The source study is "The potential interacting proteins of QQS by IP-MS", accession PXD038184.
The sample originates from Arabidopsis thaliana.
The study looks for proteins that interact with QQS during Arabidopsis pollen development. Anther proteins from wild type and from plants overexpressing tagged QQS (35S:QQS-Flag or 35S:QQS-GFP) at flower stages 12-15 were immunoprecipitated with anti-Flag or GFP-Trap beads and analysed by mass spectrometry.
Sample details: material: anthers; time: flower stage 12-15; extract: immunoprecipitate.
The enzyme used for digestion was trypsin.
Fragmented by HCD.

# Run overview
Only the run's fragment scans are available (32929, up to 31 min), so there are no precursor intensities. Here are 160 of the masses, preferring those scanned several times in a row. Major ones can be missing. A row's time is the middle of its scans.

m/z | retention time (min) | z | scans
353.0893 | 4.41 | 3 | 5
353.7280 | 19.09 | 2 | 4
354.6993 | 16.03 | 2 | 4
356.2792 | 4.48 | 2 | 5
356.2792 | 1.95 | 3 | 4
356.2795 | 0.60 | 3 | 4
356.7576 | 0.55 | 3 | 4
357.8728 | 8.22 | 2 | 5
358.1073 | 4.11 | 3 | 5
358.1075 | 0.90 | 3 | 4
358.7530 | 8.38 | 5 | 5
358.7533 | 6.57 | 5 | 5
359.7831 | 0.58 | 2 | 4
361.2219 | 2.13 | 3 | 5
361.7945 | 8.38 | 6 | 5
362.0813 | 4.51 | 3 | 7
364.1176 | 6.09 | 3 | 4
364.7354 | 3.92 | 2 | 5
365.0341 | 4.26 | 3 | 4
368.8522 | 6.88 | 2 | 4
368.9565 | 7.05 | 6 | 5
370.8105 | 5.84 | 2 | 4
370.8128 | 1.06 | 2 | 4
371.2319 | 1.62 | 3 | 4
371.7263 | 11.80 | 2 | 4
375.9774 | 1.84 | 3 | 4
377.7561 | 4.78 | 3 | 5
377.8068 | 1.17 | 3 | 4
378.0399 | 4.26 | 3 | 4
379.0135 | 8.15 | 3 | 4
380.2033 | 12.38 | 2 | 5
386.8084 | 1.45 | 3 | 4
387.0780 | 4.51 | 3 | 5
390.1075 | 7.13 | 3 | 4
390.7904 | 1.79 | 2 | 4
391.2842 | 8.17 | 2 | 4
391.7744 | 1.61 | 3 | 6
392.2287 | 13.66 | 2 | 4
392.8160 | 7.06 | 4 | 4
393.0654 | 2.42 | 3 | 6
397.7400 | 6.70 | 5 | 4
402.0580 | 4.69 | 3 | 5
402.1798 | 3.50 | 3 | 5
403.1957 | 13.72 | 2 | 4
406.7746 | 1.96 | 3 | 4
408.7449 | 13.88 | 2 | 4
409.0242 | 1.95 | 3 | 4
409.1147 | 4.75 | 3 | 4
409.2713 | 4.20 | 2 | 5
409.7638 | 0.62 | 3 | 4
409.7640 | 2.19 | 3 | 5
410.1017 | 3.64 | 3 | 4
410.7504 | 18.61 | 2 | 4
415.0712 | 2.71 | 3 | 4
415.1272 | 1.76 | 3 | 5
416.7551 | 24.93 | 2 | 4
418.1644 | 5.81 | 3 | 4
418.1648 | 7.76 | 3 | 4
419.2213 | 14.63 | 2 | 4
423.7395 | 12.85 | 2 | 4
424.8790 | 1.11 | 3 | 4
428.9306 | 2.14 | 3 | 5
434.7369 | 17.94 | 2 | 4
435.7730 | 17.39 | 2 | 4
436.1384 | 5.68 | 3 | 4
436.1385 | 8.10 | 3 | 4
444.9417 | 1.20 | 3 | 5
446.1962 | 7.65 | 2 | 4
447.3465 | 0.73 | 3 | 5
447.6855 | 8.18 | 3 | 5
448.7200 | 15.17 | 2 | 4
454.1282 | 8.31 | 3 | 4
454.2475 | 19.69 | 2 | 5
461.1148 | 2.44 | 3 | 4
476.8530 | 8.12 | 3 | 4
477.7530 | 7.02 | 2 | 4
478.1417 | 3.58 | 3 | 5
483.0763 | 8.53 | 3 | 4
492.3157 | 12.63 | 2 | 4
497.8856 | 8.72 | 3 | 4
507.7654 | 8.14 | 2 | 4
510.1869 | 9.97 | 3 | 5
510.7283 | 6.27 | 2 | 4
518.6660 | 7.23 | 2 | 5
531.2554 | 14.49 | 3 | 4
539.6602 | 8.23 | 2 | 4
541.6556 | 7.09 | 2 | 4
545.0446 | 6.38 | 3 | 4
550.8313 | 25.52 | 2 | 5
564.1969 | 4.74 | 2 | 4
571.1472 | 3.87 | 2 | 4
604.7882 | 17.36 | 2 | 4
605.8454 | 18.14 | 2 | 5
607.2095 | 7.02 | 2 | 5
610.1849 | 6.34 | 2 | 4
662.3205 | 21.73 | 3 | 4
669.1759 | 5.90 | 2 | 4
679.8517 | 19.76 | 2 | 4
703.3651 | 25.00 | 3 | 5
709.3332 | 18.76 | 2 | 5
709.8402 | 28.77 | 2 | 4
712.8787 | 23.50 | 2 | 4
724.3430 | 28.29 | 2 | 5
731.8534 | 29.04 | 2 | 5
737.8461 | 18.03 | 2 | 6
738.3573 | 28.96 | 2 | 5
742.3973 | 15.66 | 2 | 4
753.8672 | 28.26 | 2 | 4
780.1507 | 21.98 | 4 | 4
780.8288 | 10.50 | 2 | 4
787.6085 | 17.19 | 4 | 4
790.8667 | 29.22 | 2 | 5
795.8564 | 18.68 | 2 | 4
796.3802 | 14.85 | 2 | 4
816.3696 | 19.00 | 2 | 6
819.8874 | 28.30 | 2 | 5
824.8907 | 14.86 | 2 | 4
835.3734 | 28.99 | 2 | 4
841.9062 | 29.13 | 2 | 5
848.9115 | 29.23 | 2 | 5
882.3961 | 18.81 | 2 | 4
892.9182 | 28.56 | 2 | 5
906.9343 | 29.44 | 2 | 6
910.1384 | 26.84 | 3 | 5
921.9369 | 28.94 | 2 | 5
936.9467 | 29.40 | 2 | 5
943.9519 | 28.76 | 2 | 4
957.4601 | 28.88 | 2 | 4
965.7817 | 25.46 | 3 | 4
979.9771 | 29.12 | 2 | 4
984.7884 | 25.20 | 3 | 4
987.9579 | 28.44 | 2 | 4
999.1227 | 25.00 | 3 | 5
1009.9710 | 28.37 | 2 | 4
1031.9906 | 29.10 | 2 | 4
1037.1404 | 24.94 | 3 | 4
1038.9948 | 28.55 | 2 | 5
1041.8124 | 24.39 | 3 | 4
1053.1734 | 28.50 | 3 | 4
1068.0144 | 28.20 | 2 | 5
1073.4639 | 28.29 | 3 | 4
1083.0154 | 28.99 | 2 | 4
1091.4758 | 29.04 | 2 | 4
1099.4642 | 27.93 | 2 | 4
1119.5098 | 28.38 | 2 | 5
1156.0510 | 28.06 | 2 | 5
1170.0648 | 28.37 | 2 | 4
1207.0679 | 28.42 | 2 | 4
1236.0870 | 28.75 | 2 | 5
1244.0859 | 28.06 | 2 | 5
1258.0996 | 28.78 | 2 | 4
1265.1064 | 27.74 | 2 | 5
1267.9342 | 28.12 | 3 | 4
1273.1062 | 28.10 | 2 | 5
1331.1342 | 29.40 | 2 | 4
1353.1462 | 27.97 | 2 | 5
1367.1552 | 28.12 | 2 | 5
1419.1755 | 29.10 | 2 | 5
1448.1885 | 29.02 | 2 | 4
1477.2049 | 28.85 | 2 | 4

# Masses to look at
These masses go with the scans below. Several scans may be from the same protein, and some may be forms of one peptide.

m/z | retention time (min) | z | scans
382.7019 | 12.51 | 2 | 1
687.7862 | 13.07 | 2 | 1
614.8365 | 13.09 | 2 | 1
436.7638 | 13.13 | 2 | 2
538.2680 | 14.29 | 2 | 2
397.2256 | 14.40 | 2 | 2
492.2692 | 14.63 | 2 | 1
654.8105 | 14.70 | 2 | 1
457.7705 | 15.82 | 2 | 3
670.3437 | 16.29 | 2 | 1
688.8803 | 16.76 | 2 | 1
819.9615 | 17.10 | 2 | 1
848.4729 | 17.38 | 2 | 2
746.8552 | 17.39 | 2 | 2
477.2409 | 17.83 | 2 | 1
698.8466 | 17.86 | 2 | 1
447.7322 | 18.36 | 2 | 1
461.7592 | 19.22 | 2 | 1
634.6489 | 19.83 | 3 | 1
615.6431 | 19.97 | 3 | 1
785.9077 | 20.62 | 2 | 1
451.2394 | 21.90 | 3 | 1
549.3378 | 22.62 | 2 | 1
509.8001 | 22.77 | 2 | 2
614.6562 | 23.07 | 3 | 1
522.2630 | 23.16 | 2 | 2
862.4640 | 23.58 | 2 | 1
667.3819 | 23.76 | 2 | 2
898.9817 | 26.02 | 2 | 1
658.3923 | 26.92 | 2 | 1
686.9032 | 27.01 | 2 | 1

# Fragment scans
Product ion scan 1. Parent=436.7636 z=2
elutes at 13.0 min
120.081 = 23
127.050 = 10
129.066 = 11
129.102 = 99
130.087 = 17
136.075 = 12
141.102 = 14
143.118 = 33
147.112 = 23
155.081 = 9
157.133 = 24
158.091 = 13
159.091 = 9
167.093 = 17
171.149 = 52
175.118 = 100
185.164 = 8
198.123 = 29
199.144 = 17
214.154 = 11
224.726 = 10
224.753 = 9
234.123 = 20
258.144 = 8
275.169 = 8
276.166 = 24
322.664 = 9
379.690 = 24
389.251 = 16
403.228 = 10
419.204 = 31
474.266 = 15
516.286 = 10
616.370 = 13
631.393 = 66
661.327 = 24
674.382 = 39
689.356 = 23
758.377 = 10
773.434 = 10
Peak assignments:
147.11	y1
275.17	y2
403.23	y4
474.27	y5
674.38	y7
199.14	b2
129.10	y1-18
130.09	y1-17
258.14	y2-17
171.15	a2
Call: VVSLAGAQK
How sure: 0.99
Protein: Vacuolar fusion protein MON1 homolog (MON1, Q9SKN1)

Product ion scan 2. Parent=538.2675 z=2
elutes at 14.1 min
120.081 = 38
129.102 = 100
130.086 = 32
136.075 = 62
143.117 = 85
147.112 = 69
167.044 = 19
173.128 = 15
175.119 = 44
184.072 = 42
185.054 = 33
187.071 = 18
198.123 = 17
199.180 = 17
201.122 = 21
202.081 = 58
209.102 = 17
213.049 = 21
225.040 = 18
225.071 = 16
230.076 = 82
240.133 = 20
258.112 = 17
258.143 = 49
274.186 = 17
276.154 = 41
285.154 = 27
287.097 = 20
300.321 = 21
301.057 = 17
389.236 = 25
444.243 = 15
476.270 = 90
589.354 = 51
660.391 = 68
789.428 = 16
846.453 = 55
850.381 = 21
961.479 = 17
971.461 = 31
Peak assignments:
147.11	y1
276.15	y2
389.24	y3
476.27	y4
589.35	y5
660.39	y6
789.43	y7
846.45	y8
961.48	y9
230.08	b2
287.10	b3
129.10	y1-18
130.09	y1-17
258.14	y2-18
213.05	b2-17
202.08	a2
173.13	internal-IS-28
187.07	internal-GE
201.12	internal-IS
Call: NDGEAISIEK
How sure: 0.99
Protein: Protein ECERIFERUM 2 (CER2, Q39048)

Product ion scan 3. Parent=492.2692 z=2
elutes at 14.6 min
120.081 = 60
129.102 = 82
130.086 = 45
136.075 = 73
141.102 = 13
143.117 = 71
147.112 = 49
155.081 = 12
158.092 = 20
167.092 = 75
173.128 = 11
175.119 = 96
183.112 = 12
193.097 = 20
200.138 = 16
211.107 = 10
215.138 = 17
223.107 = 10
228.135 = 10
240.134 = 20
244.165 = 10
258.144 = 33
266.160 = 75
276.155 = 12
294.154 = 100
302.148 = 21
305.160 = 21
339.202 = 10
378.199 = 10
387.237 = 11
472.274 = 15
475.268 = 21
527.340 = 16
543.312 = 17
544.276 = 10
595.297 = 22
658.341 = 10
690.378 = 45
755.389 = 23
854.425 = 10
Peak assignments:
147.11	y1
276.16	y2
690.38	y6
294.15	b2
595.30	b5
129.10	y1-18
130.09	y1-17
258.14	y2-18
167.09	a1
266.16	a2
155.08	internal-PG
302.15	internal-PGF
544.28	internal-PGFIE
120.08	imm(F)
Call: H(cam)VPGFIEK
How sure: 0.45
Also possible: (cam)-HVPGFIEK [0.20]; something unlisted [0.35]
Positional isomers that this scan does not fully resolve.
Protein: Peroxiredoxin-2B (PRXIIB, Q9XEX2), if the peptide is right

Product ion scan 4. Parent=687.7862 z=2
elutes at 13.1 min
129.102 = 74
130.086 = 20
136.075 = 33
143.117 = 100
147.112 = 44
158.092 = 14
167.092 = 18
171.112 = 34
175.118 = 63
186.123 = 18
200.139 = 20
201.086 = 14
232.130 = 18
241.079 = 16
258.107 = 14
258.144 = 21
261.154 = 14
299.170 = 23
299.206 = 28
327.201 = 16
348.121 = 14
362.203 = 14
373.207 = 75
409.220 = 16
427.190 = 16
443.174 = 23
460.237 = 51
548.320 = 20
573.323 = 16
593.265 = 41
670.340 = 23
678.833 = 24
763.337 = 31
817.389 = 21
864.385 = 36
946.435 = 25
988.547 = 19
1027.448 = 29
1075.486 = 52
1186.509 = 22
Peak assignments:
175.12	y1
763.34	y6
864.39	y7
1027.45	y8
201.09	b2
348.12	b3
158.09	y1-17
136.08	imm(Y)
Call: AEM(ox)YTGDEIC(pam)R
How sure: 0.70
Also possible: something unlisted [0.30]
Protein: Uncharacterized protein (AXX17_At1g09210, A0A178W8C5), if the peptide is right

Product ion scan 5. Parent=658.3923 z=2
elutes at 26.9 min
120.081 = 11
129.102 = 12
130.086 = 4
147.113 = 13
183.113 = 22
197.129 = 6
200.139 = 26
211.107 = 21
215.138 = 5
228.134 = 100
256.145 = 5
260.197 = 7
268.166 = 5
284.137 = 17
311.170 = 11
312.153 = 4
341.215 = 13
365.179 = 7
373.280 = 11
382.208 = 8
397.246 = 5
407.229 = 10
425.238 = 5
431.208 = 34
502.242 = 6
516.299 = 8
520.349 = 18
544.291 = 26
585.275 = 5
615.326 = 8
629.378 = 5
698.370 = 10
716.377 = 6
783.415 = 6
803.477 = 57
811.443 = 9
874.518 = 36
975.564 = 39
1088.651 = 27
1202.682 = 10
Peak assignments:
147.11	y1
260.20	y2
373.28	y3
520.35	y4
803.48	y6
874.52	y7
975.56	y8
1088.65	y9
1202.68	y10
228.13	b2
341.22	b3
129.10	y1-18
130.09	y1-17
211.11	b2-17
425.24	b4-17
200.14	a2
197.13	internal-LT-18
215.14	internal-LT
256.15	internal-PW-28
284.14	internal-PW
431.21	internal-PWF
502.24	internal-APWF
544.29	internal-PWFL
120.08	imm(F)
Call: INLTAPWFLLK
How sure: 0.99
Protein: F28J7.36 protein (F28J7.36, Q9SGI2)

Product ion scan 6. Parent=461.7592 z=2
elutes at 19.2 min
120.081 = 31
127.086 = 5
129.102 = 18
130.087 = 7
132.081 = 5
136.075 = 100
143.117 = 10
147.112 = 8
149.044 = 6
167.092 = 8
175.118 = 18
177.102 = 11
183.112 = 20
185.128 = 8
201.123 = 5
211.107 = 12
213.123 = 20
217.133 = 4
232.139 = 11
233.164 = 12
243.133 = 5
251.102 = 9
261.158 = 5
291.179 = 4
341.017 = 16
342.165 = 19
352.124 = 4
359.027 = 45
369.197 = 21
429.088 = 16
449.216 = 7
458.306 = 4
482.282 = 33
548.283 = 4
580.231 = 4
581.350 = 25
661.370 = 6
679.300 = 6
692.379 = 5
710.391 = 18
Peak assignments:
175.12	y1
232.14	y2
369.20	y3
482.28	y4
581.35	y5
291.18	y5^2
710.39	y6
213.12	b2
342.17	b3
692.38	y6-18
185.13	a2
Call: (fo)-ALEVIHGR
How sure: 0.85
Also possible: something unlisted [0.15]
Protein: Chlorophyll a-b binding protein 3, chloroplastic (LHCB3, Q9S7M0)

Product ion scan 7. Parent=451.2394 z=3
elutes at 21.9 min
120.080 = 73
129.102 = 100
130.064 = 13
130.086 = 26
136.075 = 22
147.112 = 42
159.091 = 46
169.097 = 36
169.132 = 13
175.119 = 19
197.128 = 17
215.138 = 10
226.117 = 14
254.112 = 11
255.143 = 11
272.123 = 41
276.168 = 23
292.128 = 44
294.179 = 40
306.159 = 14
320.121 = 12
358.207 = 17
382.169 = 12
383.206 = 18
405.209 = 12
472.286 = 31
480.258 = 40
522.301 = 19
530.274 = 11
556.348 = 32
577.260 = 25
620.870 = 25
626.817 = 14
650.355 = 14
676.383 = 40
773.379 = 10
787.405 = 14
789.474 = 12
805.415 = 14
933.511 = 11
Peak assignments:
147.11	y1
294.18	y2
480.26	y3
676.38	y5
805.42	y6
933.51	y7
626.82	y9^2
272.12	b2
773.38	b6
129.10	y1-18
130.09	y1-17
276.17	y2-18
787.41	y6-18
254.11	b2-18
169.13	internal-PV-28
197.13	internal-PV
292.13	internal-D(cam)F-28
320.12	internal-D(cam)F
383.21	internal-PVW
405.21	internal-FKE
530.27	internal-PVWF
577.26	internal-D(cam)FKE
120.08	imm(F)
159.09	imm(W)
Call: VD(cam)FKEPVWFK
How sure: 0.75
Also possible: (cam)-VDFKEPVWFK [0.15]
Positional isomers that this scan does not fully resolve.
Protein: Chlorophyll a-b binding protein 3, chloroplastic (LHCB3, Q9S7M0)

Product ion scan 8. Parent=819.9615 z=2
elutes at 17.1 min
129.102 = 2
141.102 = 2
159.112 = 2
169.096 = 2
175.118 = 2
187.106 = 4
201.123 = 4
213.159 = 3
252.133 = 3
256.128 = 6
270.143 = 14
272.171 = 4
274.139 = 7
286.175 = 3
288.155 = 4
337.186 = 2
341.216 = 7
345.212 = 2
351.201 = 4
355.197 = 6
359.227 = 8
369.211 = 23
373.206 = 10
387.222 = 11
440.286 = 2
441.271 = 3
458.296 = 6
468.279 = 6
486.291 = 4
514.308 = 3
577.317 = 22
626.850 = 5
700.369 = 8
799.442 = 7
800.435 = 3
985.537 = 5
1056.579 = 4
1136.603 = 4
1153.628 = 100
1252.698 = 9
Peak assignments:
175.12	y1
272.17	y2
514.31	y4
700.37	y6
799.44	y7
985.54	y9
1056.58	y10
1153.63	y11
577.32	y11^2
1252.70	y12
626.85	y12^2
201.12	b2
288.16	b3
387.22	b4
486.29	b5
1136.60	y11-17
270.14	b3-18
369.21	b4-18
468.28	b5-18
359.23	a4
458.30	a5
141.10	internal-PA-28
159.11	internal-SV-28
169.10	internal-PA
187.11	internal-SV
256.13	internal-PAS
274.14	internal-SSV
286.18	internal-SVV
355.20	internal-VPAS
373.21	internal-SSVV
Call: LSSVVPASVVGENKPR
How sure: 0.99
Protein: Protein ECERIFERUM 2 (CER2, Q39048)

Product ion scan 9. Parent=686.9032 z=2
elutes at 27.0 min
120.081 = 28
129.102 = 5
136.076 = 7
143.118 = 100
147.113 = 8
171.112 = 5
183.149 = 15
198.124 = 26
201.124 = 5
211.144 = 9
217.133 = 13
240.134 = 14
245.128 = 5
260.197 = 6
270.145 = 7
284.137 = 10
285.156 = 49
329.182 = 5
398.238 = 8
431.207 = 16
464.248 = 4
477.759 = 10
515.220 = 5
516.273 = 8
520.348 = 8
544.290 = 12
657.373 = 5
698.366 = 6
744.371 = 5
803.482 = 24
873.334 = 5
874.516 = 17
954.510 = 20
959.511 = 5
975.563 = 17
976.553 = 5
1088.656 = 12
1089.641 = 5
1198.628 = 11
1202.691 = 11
Relative to scan 5, the neutral mass is about 57.02 Da heavier. Recurring here: that scan's y1, y2, y4, y6, y7, y8, y9 and y10. Moved by the same mass: scan 5's b2 to 285.16, b3 to 398.24.
Peak assignments:
147.11	y1
260.20	y2
520.35	y4
803.48	y6
874.52	y7
975.56	y8
1088.66	y9
1202.69	y10
171.11	b1
285.16	b2
398.24	b3
129.10	y1-18
143.12	a1
270.15	internal-TAP
284.14	internal-PW
329.18	internal-NLT
431.21	internal-PWF
544.29	internal-PWFL
657.37	internal-PWFLL
120.08	imm(F)
Call: (cam)-INLTAPWFLLK
How sure: 0.85
Also possible: something unlisted [0.15]
Protein: F28J7.36 protein (F28J7.36, Q9SGI2)

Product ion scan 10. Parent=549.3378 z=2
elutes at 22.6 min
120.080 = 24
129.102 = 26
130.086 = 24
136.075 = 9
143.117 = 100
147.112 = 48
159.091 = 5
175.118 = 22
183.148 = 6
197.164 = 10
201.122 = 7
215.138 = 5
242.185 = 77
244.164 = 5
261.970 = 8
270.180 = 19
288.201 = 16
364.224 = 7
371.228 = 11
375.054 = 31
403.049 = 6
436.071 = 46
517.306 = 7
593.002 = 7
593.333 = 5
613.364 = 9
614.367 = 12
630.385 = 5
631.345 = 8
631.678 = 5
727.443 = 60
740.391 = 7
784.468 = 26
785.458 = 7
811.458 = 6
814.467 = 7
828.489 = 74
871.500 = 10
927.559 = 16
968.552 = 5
Peak assignments:
175.12	y1
517.31	y4
630.39	y5
727.44	y6
364.22	y6^2
828.49	y7
927.56	y8
270.18	b2
371.23	b3
613.36	y5-17
811.46	y7-17
143.12	a1
242.19	a2
201.12	internal-VT
215.14	internal-LT
Call: (cam)-LVTPLTLQR
How sure: 0.80
Also possible: something unlisted [0.20]
Protein: Small ribosomal subunit protein eS6z (RPS6A, O48549) (or a close relative), if the peptide is right

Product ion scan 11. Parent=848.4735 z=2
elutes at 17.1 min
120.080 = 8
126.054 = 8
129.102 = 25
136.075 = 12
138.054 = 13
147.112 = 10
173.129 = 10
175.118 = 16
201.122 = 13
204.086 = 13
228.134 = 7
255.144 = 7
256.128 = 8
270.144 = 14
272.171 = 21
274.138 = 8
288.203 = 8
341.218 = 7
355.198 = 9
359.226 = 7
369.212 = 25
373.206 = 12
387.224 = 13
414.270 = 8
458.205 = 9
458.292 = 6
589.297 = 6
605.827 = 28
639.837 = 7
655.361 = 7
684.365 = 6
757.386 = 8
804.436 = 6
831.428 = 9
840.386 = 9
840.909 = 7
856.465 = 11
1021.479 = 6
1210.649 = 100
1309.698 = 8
Peak assignments:
175.12	y1
272.17	y2
757.39	y6
856.47	y7
1210.65	y11
605.83	y11^2
655.36	y12^2
201.12	b2
387.22	b4
255.14	y2-17
270.14	b3-18
369.21	b4-18
173.13	a2
359.23	a4
256.13	internal-PAS
274.14	internal-SSV
355.20	internal-VPAS
373.21	internal-SSVV
Call: LSSVVPASVVGE(cam)NKPR
How sure: 0.35
Also possible: something unlisted [0.65]
Protein: Protein ECERIFERUM 2 (CER2, Q39048), if the peptide is right

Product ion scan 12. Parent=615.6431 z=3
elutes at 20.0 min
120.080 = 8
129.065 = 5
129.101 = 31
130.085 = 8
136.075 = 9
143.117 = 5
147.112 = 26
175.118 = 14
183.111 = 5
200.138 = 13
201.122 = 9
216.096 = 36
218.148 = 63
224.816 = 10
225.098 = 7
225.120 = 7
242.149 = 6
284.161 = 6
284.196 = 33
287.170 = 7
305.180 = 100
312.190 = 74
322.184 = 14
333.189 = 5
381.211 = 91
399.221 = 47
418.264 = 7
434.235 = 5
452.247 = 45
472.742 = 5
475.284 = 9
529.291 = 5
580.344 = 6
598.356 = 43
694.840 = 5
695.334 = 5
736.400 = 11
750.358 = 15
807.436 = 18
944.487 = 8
Peak assignments:
175.12	y1
322.18	y2
736.40	y6
807.44	y7
944.49	y8
472.74	y8^2
529.29	y9^2
694.84	y12^2
216.10	b2
750.36	y13-17^2
120.08	imm(F)
Call: TNIQESDLHATALEFR
How sure: 0.99
Protein: Tricyclene synthase, chloroplastic (TPS10, Q9ZUH4)

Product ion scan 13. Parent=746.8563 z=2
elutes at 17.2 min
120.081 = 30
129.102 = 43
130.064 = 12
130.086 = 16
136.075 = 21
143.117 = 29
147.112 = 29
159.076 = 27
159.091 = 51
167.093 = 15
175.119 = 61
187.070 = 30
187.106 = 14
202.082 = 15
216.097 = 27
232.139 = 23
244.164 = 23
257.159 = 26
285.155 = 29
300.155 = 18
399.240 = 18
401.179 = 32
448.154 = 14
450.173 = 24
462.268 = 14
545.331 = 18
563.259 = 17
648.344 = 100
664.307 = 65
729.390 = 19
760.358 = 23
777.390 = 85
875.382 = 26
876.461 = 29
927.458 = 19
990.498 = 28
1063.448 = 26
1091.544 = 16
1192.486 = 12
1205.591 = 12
Peak assignments:
175.12	y1
450.17	y3
563.26	y4
664.31	y5
777.39	y6
876.46	y7
990.50	y8
1091.54	y9
1205.59	y10
187.07	b2
760.36	y6-17
159.08	a2
Call: GETNTNVITIC(cam)DR
How sure: 0.99
Protein: Protein ECERIFERUM 2 (CER2, Q39048)

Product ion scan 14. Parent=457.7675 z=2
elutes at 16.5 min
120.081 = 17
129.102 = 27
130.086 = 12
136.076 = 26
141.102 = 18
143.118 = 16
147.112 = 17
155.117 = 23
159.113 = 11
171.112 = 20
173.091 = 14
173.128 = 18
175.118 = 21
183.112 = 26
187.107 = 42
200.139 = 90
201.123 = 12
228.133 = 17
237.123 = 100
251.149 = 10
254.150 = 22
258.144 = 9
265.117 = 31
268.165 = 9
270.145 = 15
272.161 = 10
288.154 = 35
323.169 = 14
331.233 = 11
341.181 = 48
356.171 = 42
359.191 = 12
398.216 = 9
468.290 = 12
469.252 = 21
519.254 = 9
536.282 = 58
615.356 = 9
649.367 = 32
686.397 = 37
Peak assignments:
147.11	y1
331.23	y3
468.29	y4
615.36	y5
686.40	y6
228.13	b2
129.10	y1-18
130.09	y1-17
201.12	y2-17
200.14	a2
356.17	internal-AFH
398.22	internal-FHL
469.25	internal-IAFH
120.08	imm(F)
Call: NIAFHLAK via the M+1 peak
How sure: 0.99
Protein: F28J7.36 protein (F28J7.36, Q9SGI2)

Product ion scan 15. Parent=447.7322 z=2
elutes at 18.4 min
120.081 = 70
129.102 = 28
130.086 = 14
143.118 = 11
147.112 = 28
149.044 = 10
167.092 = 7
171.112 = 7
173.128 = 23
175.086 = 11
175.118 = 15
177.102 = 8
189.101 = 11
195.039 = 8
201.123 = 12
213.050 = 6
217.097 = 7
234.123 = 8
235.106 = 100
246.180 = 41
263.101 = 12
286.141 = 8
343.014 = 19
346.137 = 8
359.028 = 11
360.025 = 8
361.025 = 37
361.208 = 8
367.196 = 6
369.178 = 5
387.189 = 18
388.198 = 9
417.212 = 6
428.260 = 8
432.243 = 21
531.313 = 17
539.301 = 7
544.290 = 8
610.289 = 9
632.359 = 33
Peak assignments:
147.11	y1
246.18	y2
361.21	y3
432.24	y4
531.31	y5
632.36	y6
263.10	b2
129.10	y1-18
130.09	y1-17
346.14	b3-18
235.11	a2
143.12	internal-VA-28
171.11	internal-VA
173.13	internal-TV-28
201.12	internal-TV
286.14	internal-VAD
387.19	internal-TVAD
120.08	imm(F)
Call: DFTVADVK
How sure: 0.99
Protein: Protein ECERIFERUM 2 (CER2, Q39048)

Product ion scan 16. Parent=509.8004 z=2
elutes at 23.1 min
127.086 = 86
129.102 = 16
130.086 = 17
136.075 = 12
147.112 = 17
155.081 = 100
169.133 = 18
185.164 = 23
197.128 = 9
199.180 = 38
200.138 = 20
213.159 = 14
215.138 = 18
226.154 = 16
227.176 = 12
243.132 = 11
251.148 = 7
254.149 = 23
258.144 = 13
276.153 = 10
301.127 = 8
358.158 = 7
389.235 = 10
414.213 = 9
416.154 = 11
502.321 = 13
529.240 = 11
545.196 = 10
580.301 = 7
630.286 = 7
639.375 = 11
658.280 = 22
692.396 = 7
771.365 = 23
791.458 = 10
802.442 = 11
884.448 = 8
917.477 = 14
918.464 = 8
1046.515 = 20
Peak assignments:
147.11	y1
692.40	y6
791.46	y7
129.10	y1-18
130.09	y1-17
200.14	a2
Call: NLVVVEFAK
How sure: 0.90
Protein: Tricyclene synthase, chloroplastic (TPS10, Q9ZUH4)

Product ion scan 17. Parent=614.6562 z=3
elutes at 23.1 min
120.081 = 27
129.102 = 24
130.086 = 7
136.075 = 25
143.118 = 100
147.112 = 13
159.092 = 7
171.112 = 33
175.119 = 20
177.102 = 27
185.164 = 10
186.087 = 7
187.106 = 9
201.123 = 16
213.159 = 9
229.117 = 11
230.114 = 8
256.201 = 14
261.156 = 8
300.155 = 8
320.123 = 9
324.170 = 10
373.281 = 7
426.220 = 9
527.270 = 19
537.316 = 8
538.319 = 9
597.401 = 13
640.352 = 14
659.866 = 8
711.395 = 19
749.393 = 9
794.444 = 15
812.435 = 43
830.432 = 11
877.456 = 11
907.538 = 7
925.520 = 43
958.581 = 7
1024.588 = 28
Peak assignments:
175.12	y1
426.22	y3
527.27	y4
640.35	y5
711.40	y6
812.44	y7
925.52	y8
1024.59	y9
171.11	b2
143.12	a2
185.16	internal-LV-28
201.12	internal-VT
213.16	internal-LV
Call: AVTSGDC(pam)LVITALTHNR
How sure: 0.65
Also possible: something unlisted [0.35]
Protein: Ribonuclease TUDOR 2 (TSN2, Q9FLT0), if the peptide is right

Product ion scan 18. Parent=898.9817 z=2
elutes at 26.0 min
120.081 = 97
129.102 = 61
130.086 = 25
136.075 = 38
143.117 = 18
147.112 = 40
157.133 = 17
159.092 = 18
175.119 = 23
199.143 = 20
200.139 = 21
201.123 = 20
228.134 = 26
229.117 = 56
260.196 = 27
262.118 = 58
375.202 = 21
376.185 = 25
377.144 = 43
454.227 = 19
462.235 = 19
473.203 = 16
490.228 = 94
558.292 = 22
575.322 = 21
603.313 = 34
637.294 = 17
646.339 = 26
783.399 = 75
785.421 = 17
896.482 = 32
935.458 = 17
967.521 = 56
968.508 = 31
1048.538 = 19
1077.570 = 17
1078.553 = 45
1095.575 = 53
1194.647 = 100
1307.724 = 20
Peak assignments:
147.11	y1
260.20	y2
646.34	y5
783.40	y6
896.48	y7
967.52	y8
1095.58	y9
1194.65	y10
1307.72	y11
229.12	b2
376.19	b3
490.23	b4
603.31	b5
129.10	y1-18
130.09	y1-17
1077.57	y9-18
1078.55	y9-17
473.20	b4-17
201.12	a2
462.24	a4
200.14	internal-NI-28
228.13	internal-NI
262.12	internal-FN
375.20	internal-FNI
377.14	internal-DFN
120.08	imm(F)
Call: IDFNIVQAIHQEELK
How sure: 0.99
Protein: Tricyclene synthase, chloroplastic (TPS10, Q9ZUH4)

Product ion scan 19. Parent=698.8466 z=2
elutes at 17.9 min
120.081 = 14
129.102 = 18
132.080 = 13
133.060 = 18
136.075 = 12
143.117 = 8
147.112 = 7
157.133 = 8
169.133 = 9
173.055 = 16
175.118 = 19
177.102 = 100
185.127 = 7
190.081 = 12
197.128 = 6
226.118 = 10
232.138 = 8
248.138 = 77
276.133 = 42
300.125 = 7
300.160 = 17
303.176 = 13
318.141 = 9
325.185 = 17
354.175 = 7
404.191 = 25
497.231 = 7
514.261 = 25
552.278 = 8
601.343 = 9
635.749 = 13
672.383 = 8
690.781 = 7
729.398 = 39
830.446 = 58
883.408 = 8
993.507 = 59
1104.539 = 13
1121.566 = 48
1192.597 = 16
Peak assignments:
175.12	y1
232.14	y2
303.18	y3
601.34	y6
672.38	y7
729.40	y8
830.45	y9
993.51	y10
1121.57	y11
1192.60	y12
276.13	b2
404.19	b3
1104.54	y11-17
552.28	y11-18^2
177.10	a1
248.14	a2
157.13	internal-AI-28
185.13	internal-AI
120.08	imm(F)
136.08	imm(Y)
Call: (cam)-FAQYTGANAIAGR
How sure: 0.80
Also possible: something unlisted [0.20]
Protein: Small ribosomal subunit protein uS2z (RPSaA, Q08682), if the peptide is right

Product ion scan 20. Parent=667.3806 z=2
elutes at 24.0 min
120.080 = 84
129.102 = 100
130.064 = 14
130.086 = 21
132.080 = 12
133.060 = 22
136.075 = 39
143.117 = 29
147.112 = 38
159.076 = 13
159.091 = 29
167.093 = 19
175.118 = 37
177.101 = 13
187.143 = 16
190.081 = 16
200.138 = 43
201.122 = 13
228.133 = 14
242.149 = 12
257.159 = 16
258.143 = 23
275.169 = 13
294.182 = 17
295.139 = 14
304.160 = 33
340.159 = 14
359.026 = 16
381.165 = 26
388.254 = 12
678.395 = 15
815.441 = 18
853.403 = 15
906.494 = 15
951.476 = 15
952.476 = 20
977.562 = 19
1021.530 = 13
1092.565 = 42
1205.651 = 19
Peak assignments:
175.12	y1
678.40	y6
906.49	y8
1021.53	y9
1092.57	y10
1205.65	y11
120.08	imm(F)
Call: KLADEVFSIVGR
How sure: 0.99
Protein: Citrate synthase 2, peroxisomal (CSY2, Q9LXS6)

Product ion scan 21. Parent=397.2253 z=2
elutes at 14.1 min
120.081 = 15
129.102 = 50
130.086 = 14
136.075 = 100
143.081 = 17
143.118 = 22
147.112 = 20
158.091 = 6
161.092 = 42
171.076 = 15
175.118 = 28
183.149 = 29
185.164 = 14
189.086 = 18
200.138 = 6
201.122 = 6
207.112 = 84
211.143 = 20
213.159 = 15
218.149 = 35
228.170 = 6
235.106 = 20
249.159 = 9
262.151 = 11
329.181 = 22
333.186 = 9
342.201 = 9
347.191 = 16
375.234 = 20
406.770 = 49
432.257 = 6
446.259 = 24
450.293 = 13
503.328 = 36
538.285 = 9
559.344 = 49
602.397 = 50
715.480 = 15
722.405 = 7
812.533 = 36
Peak assignments:
147.11	y1
218.15	y2
347.19	y3
446.26	y4
559.34	y5
722.41	y6
235.11	b2
129.10	y1-18
130.09	y1-17
200.14	y2-18
201.12	y2-17
329.18	y3-18
207.11	a2
185.16	internal-LV-28
213.16	internal-LV
342.20	internal-LVE
136.08	imm(Y)
Call: AYLVEAK
How sure: 0.99
Protein: Tricyclene synthase, chloroplastic (TPS10, Q9ZUH4) (or a close relative)

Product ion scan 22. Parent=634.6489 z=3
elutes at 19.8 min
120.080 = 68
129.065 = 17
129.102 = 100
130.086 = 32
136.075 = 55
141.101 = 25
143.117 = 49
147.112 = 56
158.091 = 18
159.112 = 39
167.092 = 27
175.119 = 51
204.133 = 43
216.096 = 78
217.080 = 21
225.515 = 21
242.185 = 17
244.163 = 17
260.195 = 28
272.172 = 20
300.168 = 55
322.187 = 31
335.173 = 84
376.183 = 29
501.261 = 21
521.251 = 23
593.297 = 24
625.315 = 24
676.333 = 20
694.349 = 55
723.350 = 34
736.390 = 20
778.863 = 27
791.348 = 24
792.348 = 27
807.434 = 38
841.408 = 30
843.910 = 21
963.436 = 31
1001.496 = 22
Peak assignments:
175.12	y1
322.19	y2
736.39	y6
807.43	y7
501.26	y8^2
723.35	y12^2
843.91	y14^2
216.10	b2
158.09	y1-17
778.86	y13-17^2
120.08	imm(F)
Call: TNIQESDLH(cam)ATALEFR
How sure: 0.40
Also possible: something unlisted [0.60]
Protein: Tricyclene synthase, chloroplastic (TPS10, Q9ZUH4), if the peptide is right

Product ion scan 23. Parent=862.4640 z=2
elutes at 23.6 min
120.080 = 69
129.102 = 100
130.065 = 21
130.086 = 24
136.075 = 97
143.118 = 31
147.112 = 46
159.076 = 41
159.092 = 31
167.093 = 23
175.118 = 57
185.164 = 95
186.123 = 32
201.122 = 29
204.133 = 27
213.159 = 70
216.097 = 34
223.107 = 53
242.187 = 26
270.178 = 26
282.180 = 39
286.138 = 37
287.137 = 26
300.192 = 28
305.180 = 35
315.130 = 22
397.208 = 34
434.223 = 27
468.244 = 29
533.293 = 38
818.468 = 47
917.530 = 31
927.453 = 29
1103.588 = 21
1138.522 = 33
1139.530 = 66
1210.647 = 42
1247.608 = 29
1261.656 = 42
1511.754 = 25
Peak assignments:
147.11	y1
204.13	y2
305.18	y3
434.22	y4
533.29	y5
818.47	y8
917.53	y9
1103.59	y10
1261.66	y12
1511.75	y14
213.16	b2
300.19	b3
129.10	y1-18
130.09	y1-17
186.12	y2-18
282.18	b3-18
185.16	a2
159.08	internal-GT
201.12	internal-VT
286.14	internal-E(cam)V
136.08	imm(Y)
Call: LVSYGTE(cam)VTAIVETGK
How sure: 0.90
Protein: Uncharacterized protein (AXX17_At1g09210, A0A178W8C5)

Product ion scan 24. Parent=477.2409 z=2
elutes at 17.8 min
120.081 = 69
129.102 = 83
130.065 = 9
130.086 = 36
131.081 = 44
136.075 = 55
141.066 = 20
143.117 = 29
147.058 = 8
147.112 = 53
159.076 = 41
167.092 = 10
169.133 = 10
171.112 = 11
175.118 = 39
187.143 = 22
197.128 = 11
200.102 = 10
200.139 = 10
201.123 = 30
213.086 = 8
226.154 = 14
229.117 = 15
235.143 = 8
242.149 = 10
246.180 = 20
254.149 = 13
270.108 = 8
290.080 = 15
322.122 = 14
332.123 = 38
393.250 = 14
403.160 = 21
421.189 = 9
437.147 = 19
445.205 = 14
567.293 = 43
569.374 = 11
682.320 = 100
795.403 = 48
Peak assignments:
147.11	y1
246.18	y2
393.25	y3
567.29	y4
682.32	y5
795.40	y6
159.08	b2
129.10	y1-18
130.09	y1-17
141.07	b2-18
254.15	b3-18
131.08	a2
201.12	internal-ID-28
229.12	internal-ID
290.08	internal-DC(pam)
322.12	internal-C(pam)F
403.16	internal-IDC(pam)
421.19	internal-C(pam)FV
437.15	internal-DC(pam)F
120.08	imm(F)
Call: GTIDC(pam)FVK
How sure: 0.90
Protein: Mitochondrial uncoupling protein 1 (PUMP1, O81845)

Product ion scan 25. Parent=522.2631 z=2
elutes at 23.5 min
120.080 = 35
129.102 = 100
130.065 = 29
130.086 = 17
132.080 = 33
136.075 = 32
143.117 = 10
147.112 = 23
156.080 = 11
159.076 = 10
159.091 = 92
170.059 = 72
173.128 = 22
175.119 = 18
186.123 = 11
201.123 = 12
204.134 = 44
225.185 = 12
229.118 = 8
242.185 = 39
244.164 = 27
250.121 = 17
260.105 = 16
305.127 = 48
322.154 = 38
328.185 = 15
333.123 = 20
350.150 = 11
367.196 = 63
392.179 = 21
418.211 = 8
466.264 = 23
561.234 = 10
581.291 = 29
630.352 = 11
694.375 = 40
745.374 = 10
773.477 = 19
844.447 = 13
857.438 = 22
Peak assignments:
147.11	y1
204.13	y2
367.20	y3
466.26	y4
581.29	y5
694.38	y6
857.44	y7
350.15	b2
129.10	y1-18
130.09	y1-17
186.12	y2-18
322.15	a2
328.19	internal-IDV
392.18	internal-YID
136.08	imm(Y)
159.09	imm(W)
Call: WYIDVYGK
How sure: 0.99
Protein: Tricyclene synthase, chloroplastic (TPS10, Q9ZUH4)

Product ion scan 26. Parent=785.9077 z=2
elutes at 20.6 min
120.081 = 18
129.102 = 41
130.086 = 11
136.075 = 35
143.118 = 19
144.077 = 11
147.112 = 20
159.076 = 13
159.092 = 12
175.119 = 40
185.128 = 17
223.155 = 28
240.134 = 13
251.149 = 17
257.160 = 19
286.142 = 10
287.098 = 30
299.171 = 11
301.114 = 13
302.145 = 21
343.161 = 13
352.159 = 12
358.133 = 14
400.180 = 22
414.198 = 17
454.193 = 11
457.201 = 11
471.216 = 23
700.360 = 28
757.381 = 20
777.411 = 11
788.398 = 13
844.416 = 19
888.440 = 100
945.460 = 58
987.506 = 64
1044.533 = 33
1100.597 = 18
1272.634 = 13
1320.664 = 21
Peak assignments:
175.12	y1
700.36	y6
888.44	y8
987.51	y9
1100.60	y10
1272.63	y11
185.13	b2
299.17	b3
471.22	b4
454.19	b4-17
286.14	internal-TSP
358.13	internal-AND(cam)
400.18	internal-ND(cam)L
Call: LAND(cam)LVTSPDELAR
How sure: 0.70
Also possible: something unlisted [0.30]
Protein: Tricyclene synthase, chloroplastic (TPS10, Q9ZUH4), if the peptide is right

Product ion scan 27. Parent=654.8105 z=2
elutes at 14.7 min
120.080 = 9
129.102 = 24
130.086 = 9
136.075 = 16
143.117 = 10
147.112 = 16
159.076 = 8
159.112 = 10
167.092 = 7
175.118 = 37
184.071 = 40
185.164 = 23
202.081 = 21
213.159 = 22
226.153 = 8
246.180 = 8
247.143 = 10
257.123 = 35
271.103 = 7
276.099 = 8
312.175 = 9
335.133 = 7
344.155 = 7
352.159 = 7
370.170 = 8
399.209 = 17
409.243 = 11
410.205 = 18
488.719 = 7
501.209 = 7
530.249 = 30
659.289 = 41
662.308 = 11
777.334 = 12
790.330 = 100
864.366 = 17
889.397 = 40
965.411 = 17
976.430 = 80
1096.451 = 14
Peak assignments:
175.12	y1
662.31	y6
777.33	y7
864.37	y8
965.41	y9
1096.45	y10
213.16	b2
185.16	a2
Call: VLMTSN(deam)GDEVSR
How sure: 0.98
Protein: F28J7.36 protein (F28J7.36, Q9SGI2)

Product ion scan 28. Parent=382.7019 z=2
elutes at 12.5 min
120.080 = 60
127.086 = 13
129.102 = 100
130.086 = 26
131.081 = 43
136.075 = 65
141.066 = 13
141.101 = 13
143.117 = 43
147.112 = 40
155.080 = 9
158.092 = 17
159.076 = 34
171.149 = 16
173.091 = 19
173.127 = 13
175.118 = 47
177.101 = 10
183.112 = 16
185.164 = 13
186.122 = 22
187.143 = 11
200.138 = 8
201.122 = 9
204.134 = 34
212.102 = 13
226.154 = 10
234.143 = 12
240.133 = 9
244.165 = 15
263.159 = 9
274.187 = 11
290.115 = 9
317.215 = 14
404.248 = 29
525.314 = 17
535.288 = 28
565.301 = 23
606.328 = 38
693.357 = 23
Peak assignments:
147.11	y1
204.13	y2
317.22	y3
404.25	y4
535.29	y5
606.33	y6
693.36	y7
159.08	b2
129.10	y1-18
130.09	y1-17
186.12	y2-18
141.07	b2-18
212.10	b3-18
131.08	a2
290.12	internal-SAM
Call: ASAMSLGK
How sure: 0.99
Protein: F28J7.36 protein (F28J7.36, Q9SGI2)

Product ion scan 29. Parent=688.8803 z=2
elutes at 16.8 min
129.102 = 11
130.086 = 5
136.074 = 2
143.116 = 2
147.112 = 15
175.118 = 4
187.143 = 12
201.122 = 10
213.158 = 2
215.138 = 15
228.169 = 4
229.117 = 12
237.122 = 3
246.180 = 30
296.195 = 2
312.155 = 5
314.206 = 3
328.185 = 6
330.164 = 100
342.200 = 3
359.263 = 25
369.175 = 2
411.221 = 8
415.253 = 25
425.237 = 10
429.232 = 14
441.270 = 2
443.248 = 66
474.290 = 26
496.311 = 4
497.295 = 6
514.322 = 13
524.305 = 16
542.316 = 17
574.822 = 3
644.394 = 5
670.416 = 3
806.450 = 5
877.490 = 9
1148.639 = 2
Peak assignments:
175.12	y1
806.45	y7
877.49	y8
524.31	y10^2
1148.64	y11
574.82	y11^2
229.12	b2
330.16	b3
312.16	b3-18
369.18	b4-18
201.12	a2
Call: EVTGIASFKPATR
How sure: 0.90
Protein: Acyl-coenzyme A oxidase 4, peroxisomal (ACX4, Q96329)

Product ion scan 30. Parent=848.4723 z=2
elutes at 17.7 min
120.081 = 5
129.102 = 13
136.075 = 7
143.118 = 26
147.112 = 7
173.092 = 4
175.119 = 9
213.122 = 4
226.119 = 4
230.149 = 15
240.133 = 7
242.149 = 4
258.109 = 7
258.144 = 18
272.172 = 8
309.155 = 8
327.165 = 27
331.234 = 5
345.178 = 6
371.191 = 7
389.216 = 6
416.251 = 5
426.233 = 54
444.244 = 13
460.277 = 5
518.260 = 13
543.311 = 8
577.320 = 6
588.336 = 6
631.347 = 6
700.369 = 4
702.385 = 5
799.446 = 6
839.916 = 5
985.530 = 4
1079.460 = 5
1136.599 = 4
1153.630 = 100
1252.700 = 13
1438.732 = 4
Relative to scan 8, this peptide measures about 57.02 Da heavier. Shared peaks include scan 8's y1, y2, y6, y7, y11, y11^2 and y12. Shifted by that mass: that scan's b2 to 258.14, b3 to 345.18, b4 to 444.24, b5 to 543.31.
Peak assignments:
175.12	y1
272.17	y2
700.37	y6
799.45	y7
1153.63	y11
577.32	y11^2
1252.70	y12
258.14	b2
345.18	b3
444.24	b4
543.31	b5
1136.60	y11-17
240.13	b2-18
327.17	b3-18
426.23	b4-18
143.12	a1
230.15	a2
416.25	a4
Call: (cam)-LSSVVPASVVGENKPR
How sure: 0.70
Also possible: something unlisted [0.30]
Protein: Protein ECERIFERUM 2 (CER2, Q39048), if the peptide is right

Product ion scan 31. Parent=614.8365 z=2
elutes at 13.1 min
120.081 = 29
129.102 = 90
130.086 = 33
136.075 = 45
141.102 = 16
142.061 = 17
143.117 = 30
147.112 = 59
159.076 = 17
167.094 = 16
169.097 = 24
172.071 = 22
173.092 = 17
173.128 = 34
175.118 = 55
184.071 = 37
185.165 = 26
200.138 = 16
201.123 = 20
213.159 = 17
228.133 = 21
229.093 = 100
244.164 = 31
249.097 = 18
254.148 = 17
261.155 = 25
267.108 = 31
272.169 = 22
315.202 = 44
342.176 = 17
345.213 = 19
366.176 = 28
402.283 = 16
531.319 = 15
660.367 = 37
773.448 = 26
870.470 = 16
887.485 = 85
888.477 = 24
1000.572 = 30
Peak assignments:
175.12	y1
660.37	y5
773.45	y6
887.49	y7
228.13	b2
342.18	b3
870.47	y7-17
200.14	a2
Call: VQNNIKDELR
How sure: 0.99
Protein: Vacuolar protein-sorting-associated protein 37 homolog 1 (VPS37-1, Q9SCP9)

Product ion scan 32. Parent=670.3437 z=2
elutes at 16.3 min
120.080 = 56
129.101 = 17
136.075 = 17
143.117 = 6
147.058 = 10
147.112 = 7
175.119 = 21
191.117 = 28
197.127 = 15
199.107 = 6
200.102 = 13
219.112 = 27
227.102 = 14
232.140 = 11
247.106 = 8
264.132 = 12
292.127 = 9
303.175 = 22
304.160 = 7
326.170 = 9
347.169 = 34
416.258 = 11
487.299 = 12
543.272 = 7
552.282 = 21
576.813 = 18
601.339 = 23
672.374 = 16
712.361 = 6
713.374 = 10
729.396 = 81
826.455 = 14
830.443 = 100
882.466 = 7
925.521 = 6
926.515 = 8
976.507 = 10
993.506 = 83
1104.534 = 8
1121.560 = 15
Peak assignments:
175.12	y1
232.14	y2
303.18	y3
416.26	y4
487.30	y5
601.34	y6
672.37	y7
729.40	y8
830.44	y9
993.51	y10
1121.56	y11
219.11	b2
347.17	b3
1104.53	y11-17
552.28	y11-18^2
191.12	a2
200.10	internal-AQ
264.13	internal-QY-28
292.13	internal-QY
120.08	imm(F)
136.08	imm(Y)
Call: FAQYTGANAIAGR
How sure: 0.99
Protein: Small ribosomal subunit protein uS2z (RPSaA, Q08682)

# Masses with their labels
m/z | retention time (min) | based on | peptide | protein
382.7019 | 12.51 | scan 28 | ASAMSLGK | F28J7.36
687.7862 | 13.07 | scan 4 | AEM(ox)YTGDEIC(pam)R (uncertain) | Uncharacterized protein (A0A178W8C5), if the peptide is right
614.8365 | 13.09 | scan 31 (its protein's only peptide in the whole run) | VQNNIKDELR | VPS37-1 (rests on one peptide)
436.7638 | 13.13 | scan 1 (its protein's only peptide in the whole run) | VVSLAGAQK | MON1 (rests on one peptide)
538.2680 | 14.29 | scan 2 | NDGEAISIEK | CER2
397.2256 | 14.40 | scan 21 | AYLVEAK | TPS10 (or a close relative)
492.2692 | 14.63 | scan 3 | H(cam)VPGFIEK (only a guess) | PRXIIB, if the peptide is right
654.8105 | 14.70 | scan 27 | VLMTSN(deam)GDEVSR | F28J7.36
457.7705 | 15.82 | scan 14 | NIAFHLAK via the M+1 peak | F28J7.36
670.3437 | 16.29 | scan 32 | FAQYTGANAIAGR | RPSaA
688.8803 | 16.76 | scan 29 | EVTGIASFKPATR | ACX4
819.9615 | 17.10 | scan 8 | LSSVVPASVVGENKPR | CER2
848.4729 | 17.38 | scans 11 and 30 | (cam)-LSSVVPASVVGENKPR (uncertain) | CER2, if the peptide is right
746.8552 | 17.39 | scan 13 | GETNTNVITIC(cam)DR | CER2
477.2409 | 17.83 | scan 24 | GTIDC(pam)FVK | PUMP1
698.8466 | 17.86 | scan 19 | (cam)-FAQYTGANAIAGR (uncertain) | RPSaA, if the peptide is right
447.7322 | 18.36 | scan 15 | DFTVADVK | CER2
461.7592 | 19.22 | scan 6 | (fo)-ALEVIHGR | LHCB3
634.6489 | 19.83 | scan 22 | TNIQESDLH(cam)ATALEFR (only a guess) | TPS10, if the peptide is right
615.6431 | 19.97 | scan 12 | TNIQESDLHATALEFR | TPS10
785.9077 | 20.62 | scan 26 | LAND(cam)LVTSPDELAR (uncertain) | TPS10, if the peptide is right
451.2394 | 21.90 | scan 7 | VD(cam)FKEPVWFK (site uncertain) | LHCB3
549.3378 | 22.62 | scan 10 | (cam)-LVTPLTLQR (uncertain) | RPS6A (or a close relative), if the peptide is right
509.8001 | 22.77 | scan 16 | NLVVVEFAK | TPS10
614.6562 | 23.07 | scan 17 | AVTSGDC(pam)LVITALTHNR (uncertain) | TSN2, if the peptide is right
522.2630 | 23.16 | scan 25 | WYIDVYGK | TPS10
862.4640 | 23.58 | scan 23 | LVSYGTE(cam)VTAIVETGK | Uncharacterized protein (A0A178W8C5)
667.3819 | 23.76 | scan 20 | KLADEVFSIVGR | CSY2
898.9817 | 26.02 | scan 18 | IDFNIVQAIHQEELK | TPS10
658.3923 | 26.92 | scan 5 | INLTAPWFLLK | F28J7.36
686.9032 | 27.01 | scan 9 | (cam)-INLTAPWFLLK | F28J7.36

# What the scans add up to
- Scans 2, 8, 13 and 15: 4 peptides of Protein ECERIFERUM 2 (CER2, Q39048). These scans cover residues 11-26, 51-58, 207-216 and 277-289 of its 421 residues. Scans 11 and 30 may belong here too.
- Scans 5, 9, 14, 27 and 28: 4 peptides of F28J7.36 protein (F28J7.36, Q9SGI2). These scans cover residues 8-27, 147-157 and 205-212 of its 296 residues.
- Scans 6 and 7: 2 peptides of Chlorophyll a-b binding protein 3, chloroplastic (LHCB3, Q9S7M0). These scans cover residues 94-101 and 122-131 of its 265 residues.
- Scans 12, 16, 18, 21 and 25: 5 peptides of Tricyclene synthase, chloroplastic (TPS10, Q9ZUH4). These scans cover residues 131-146, 247-254, 260-283 and 413-419 of its 591 residues. 1 of the peptides could also come from a close relative. Scans 22 and 26 may belong here too.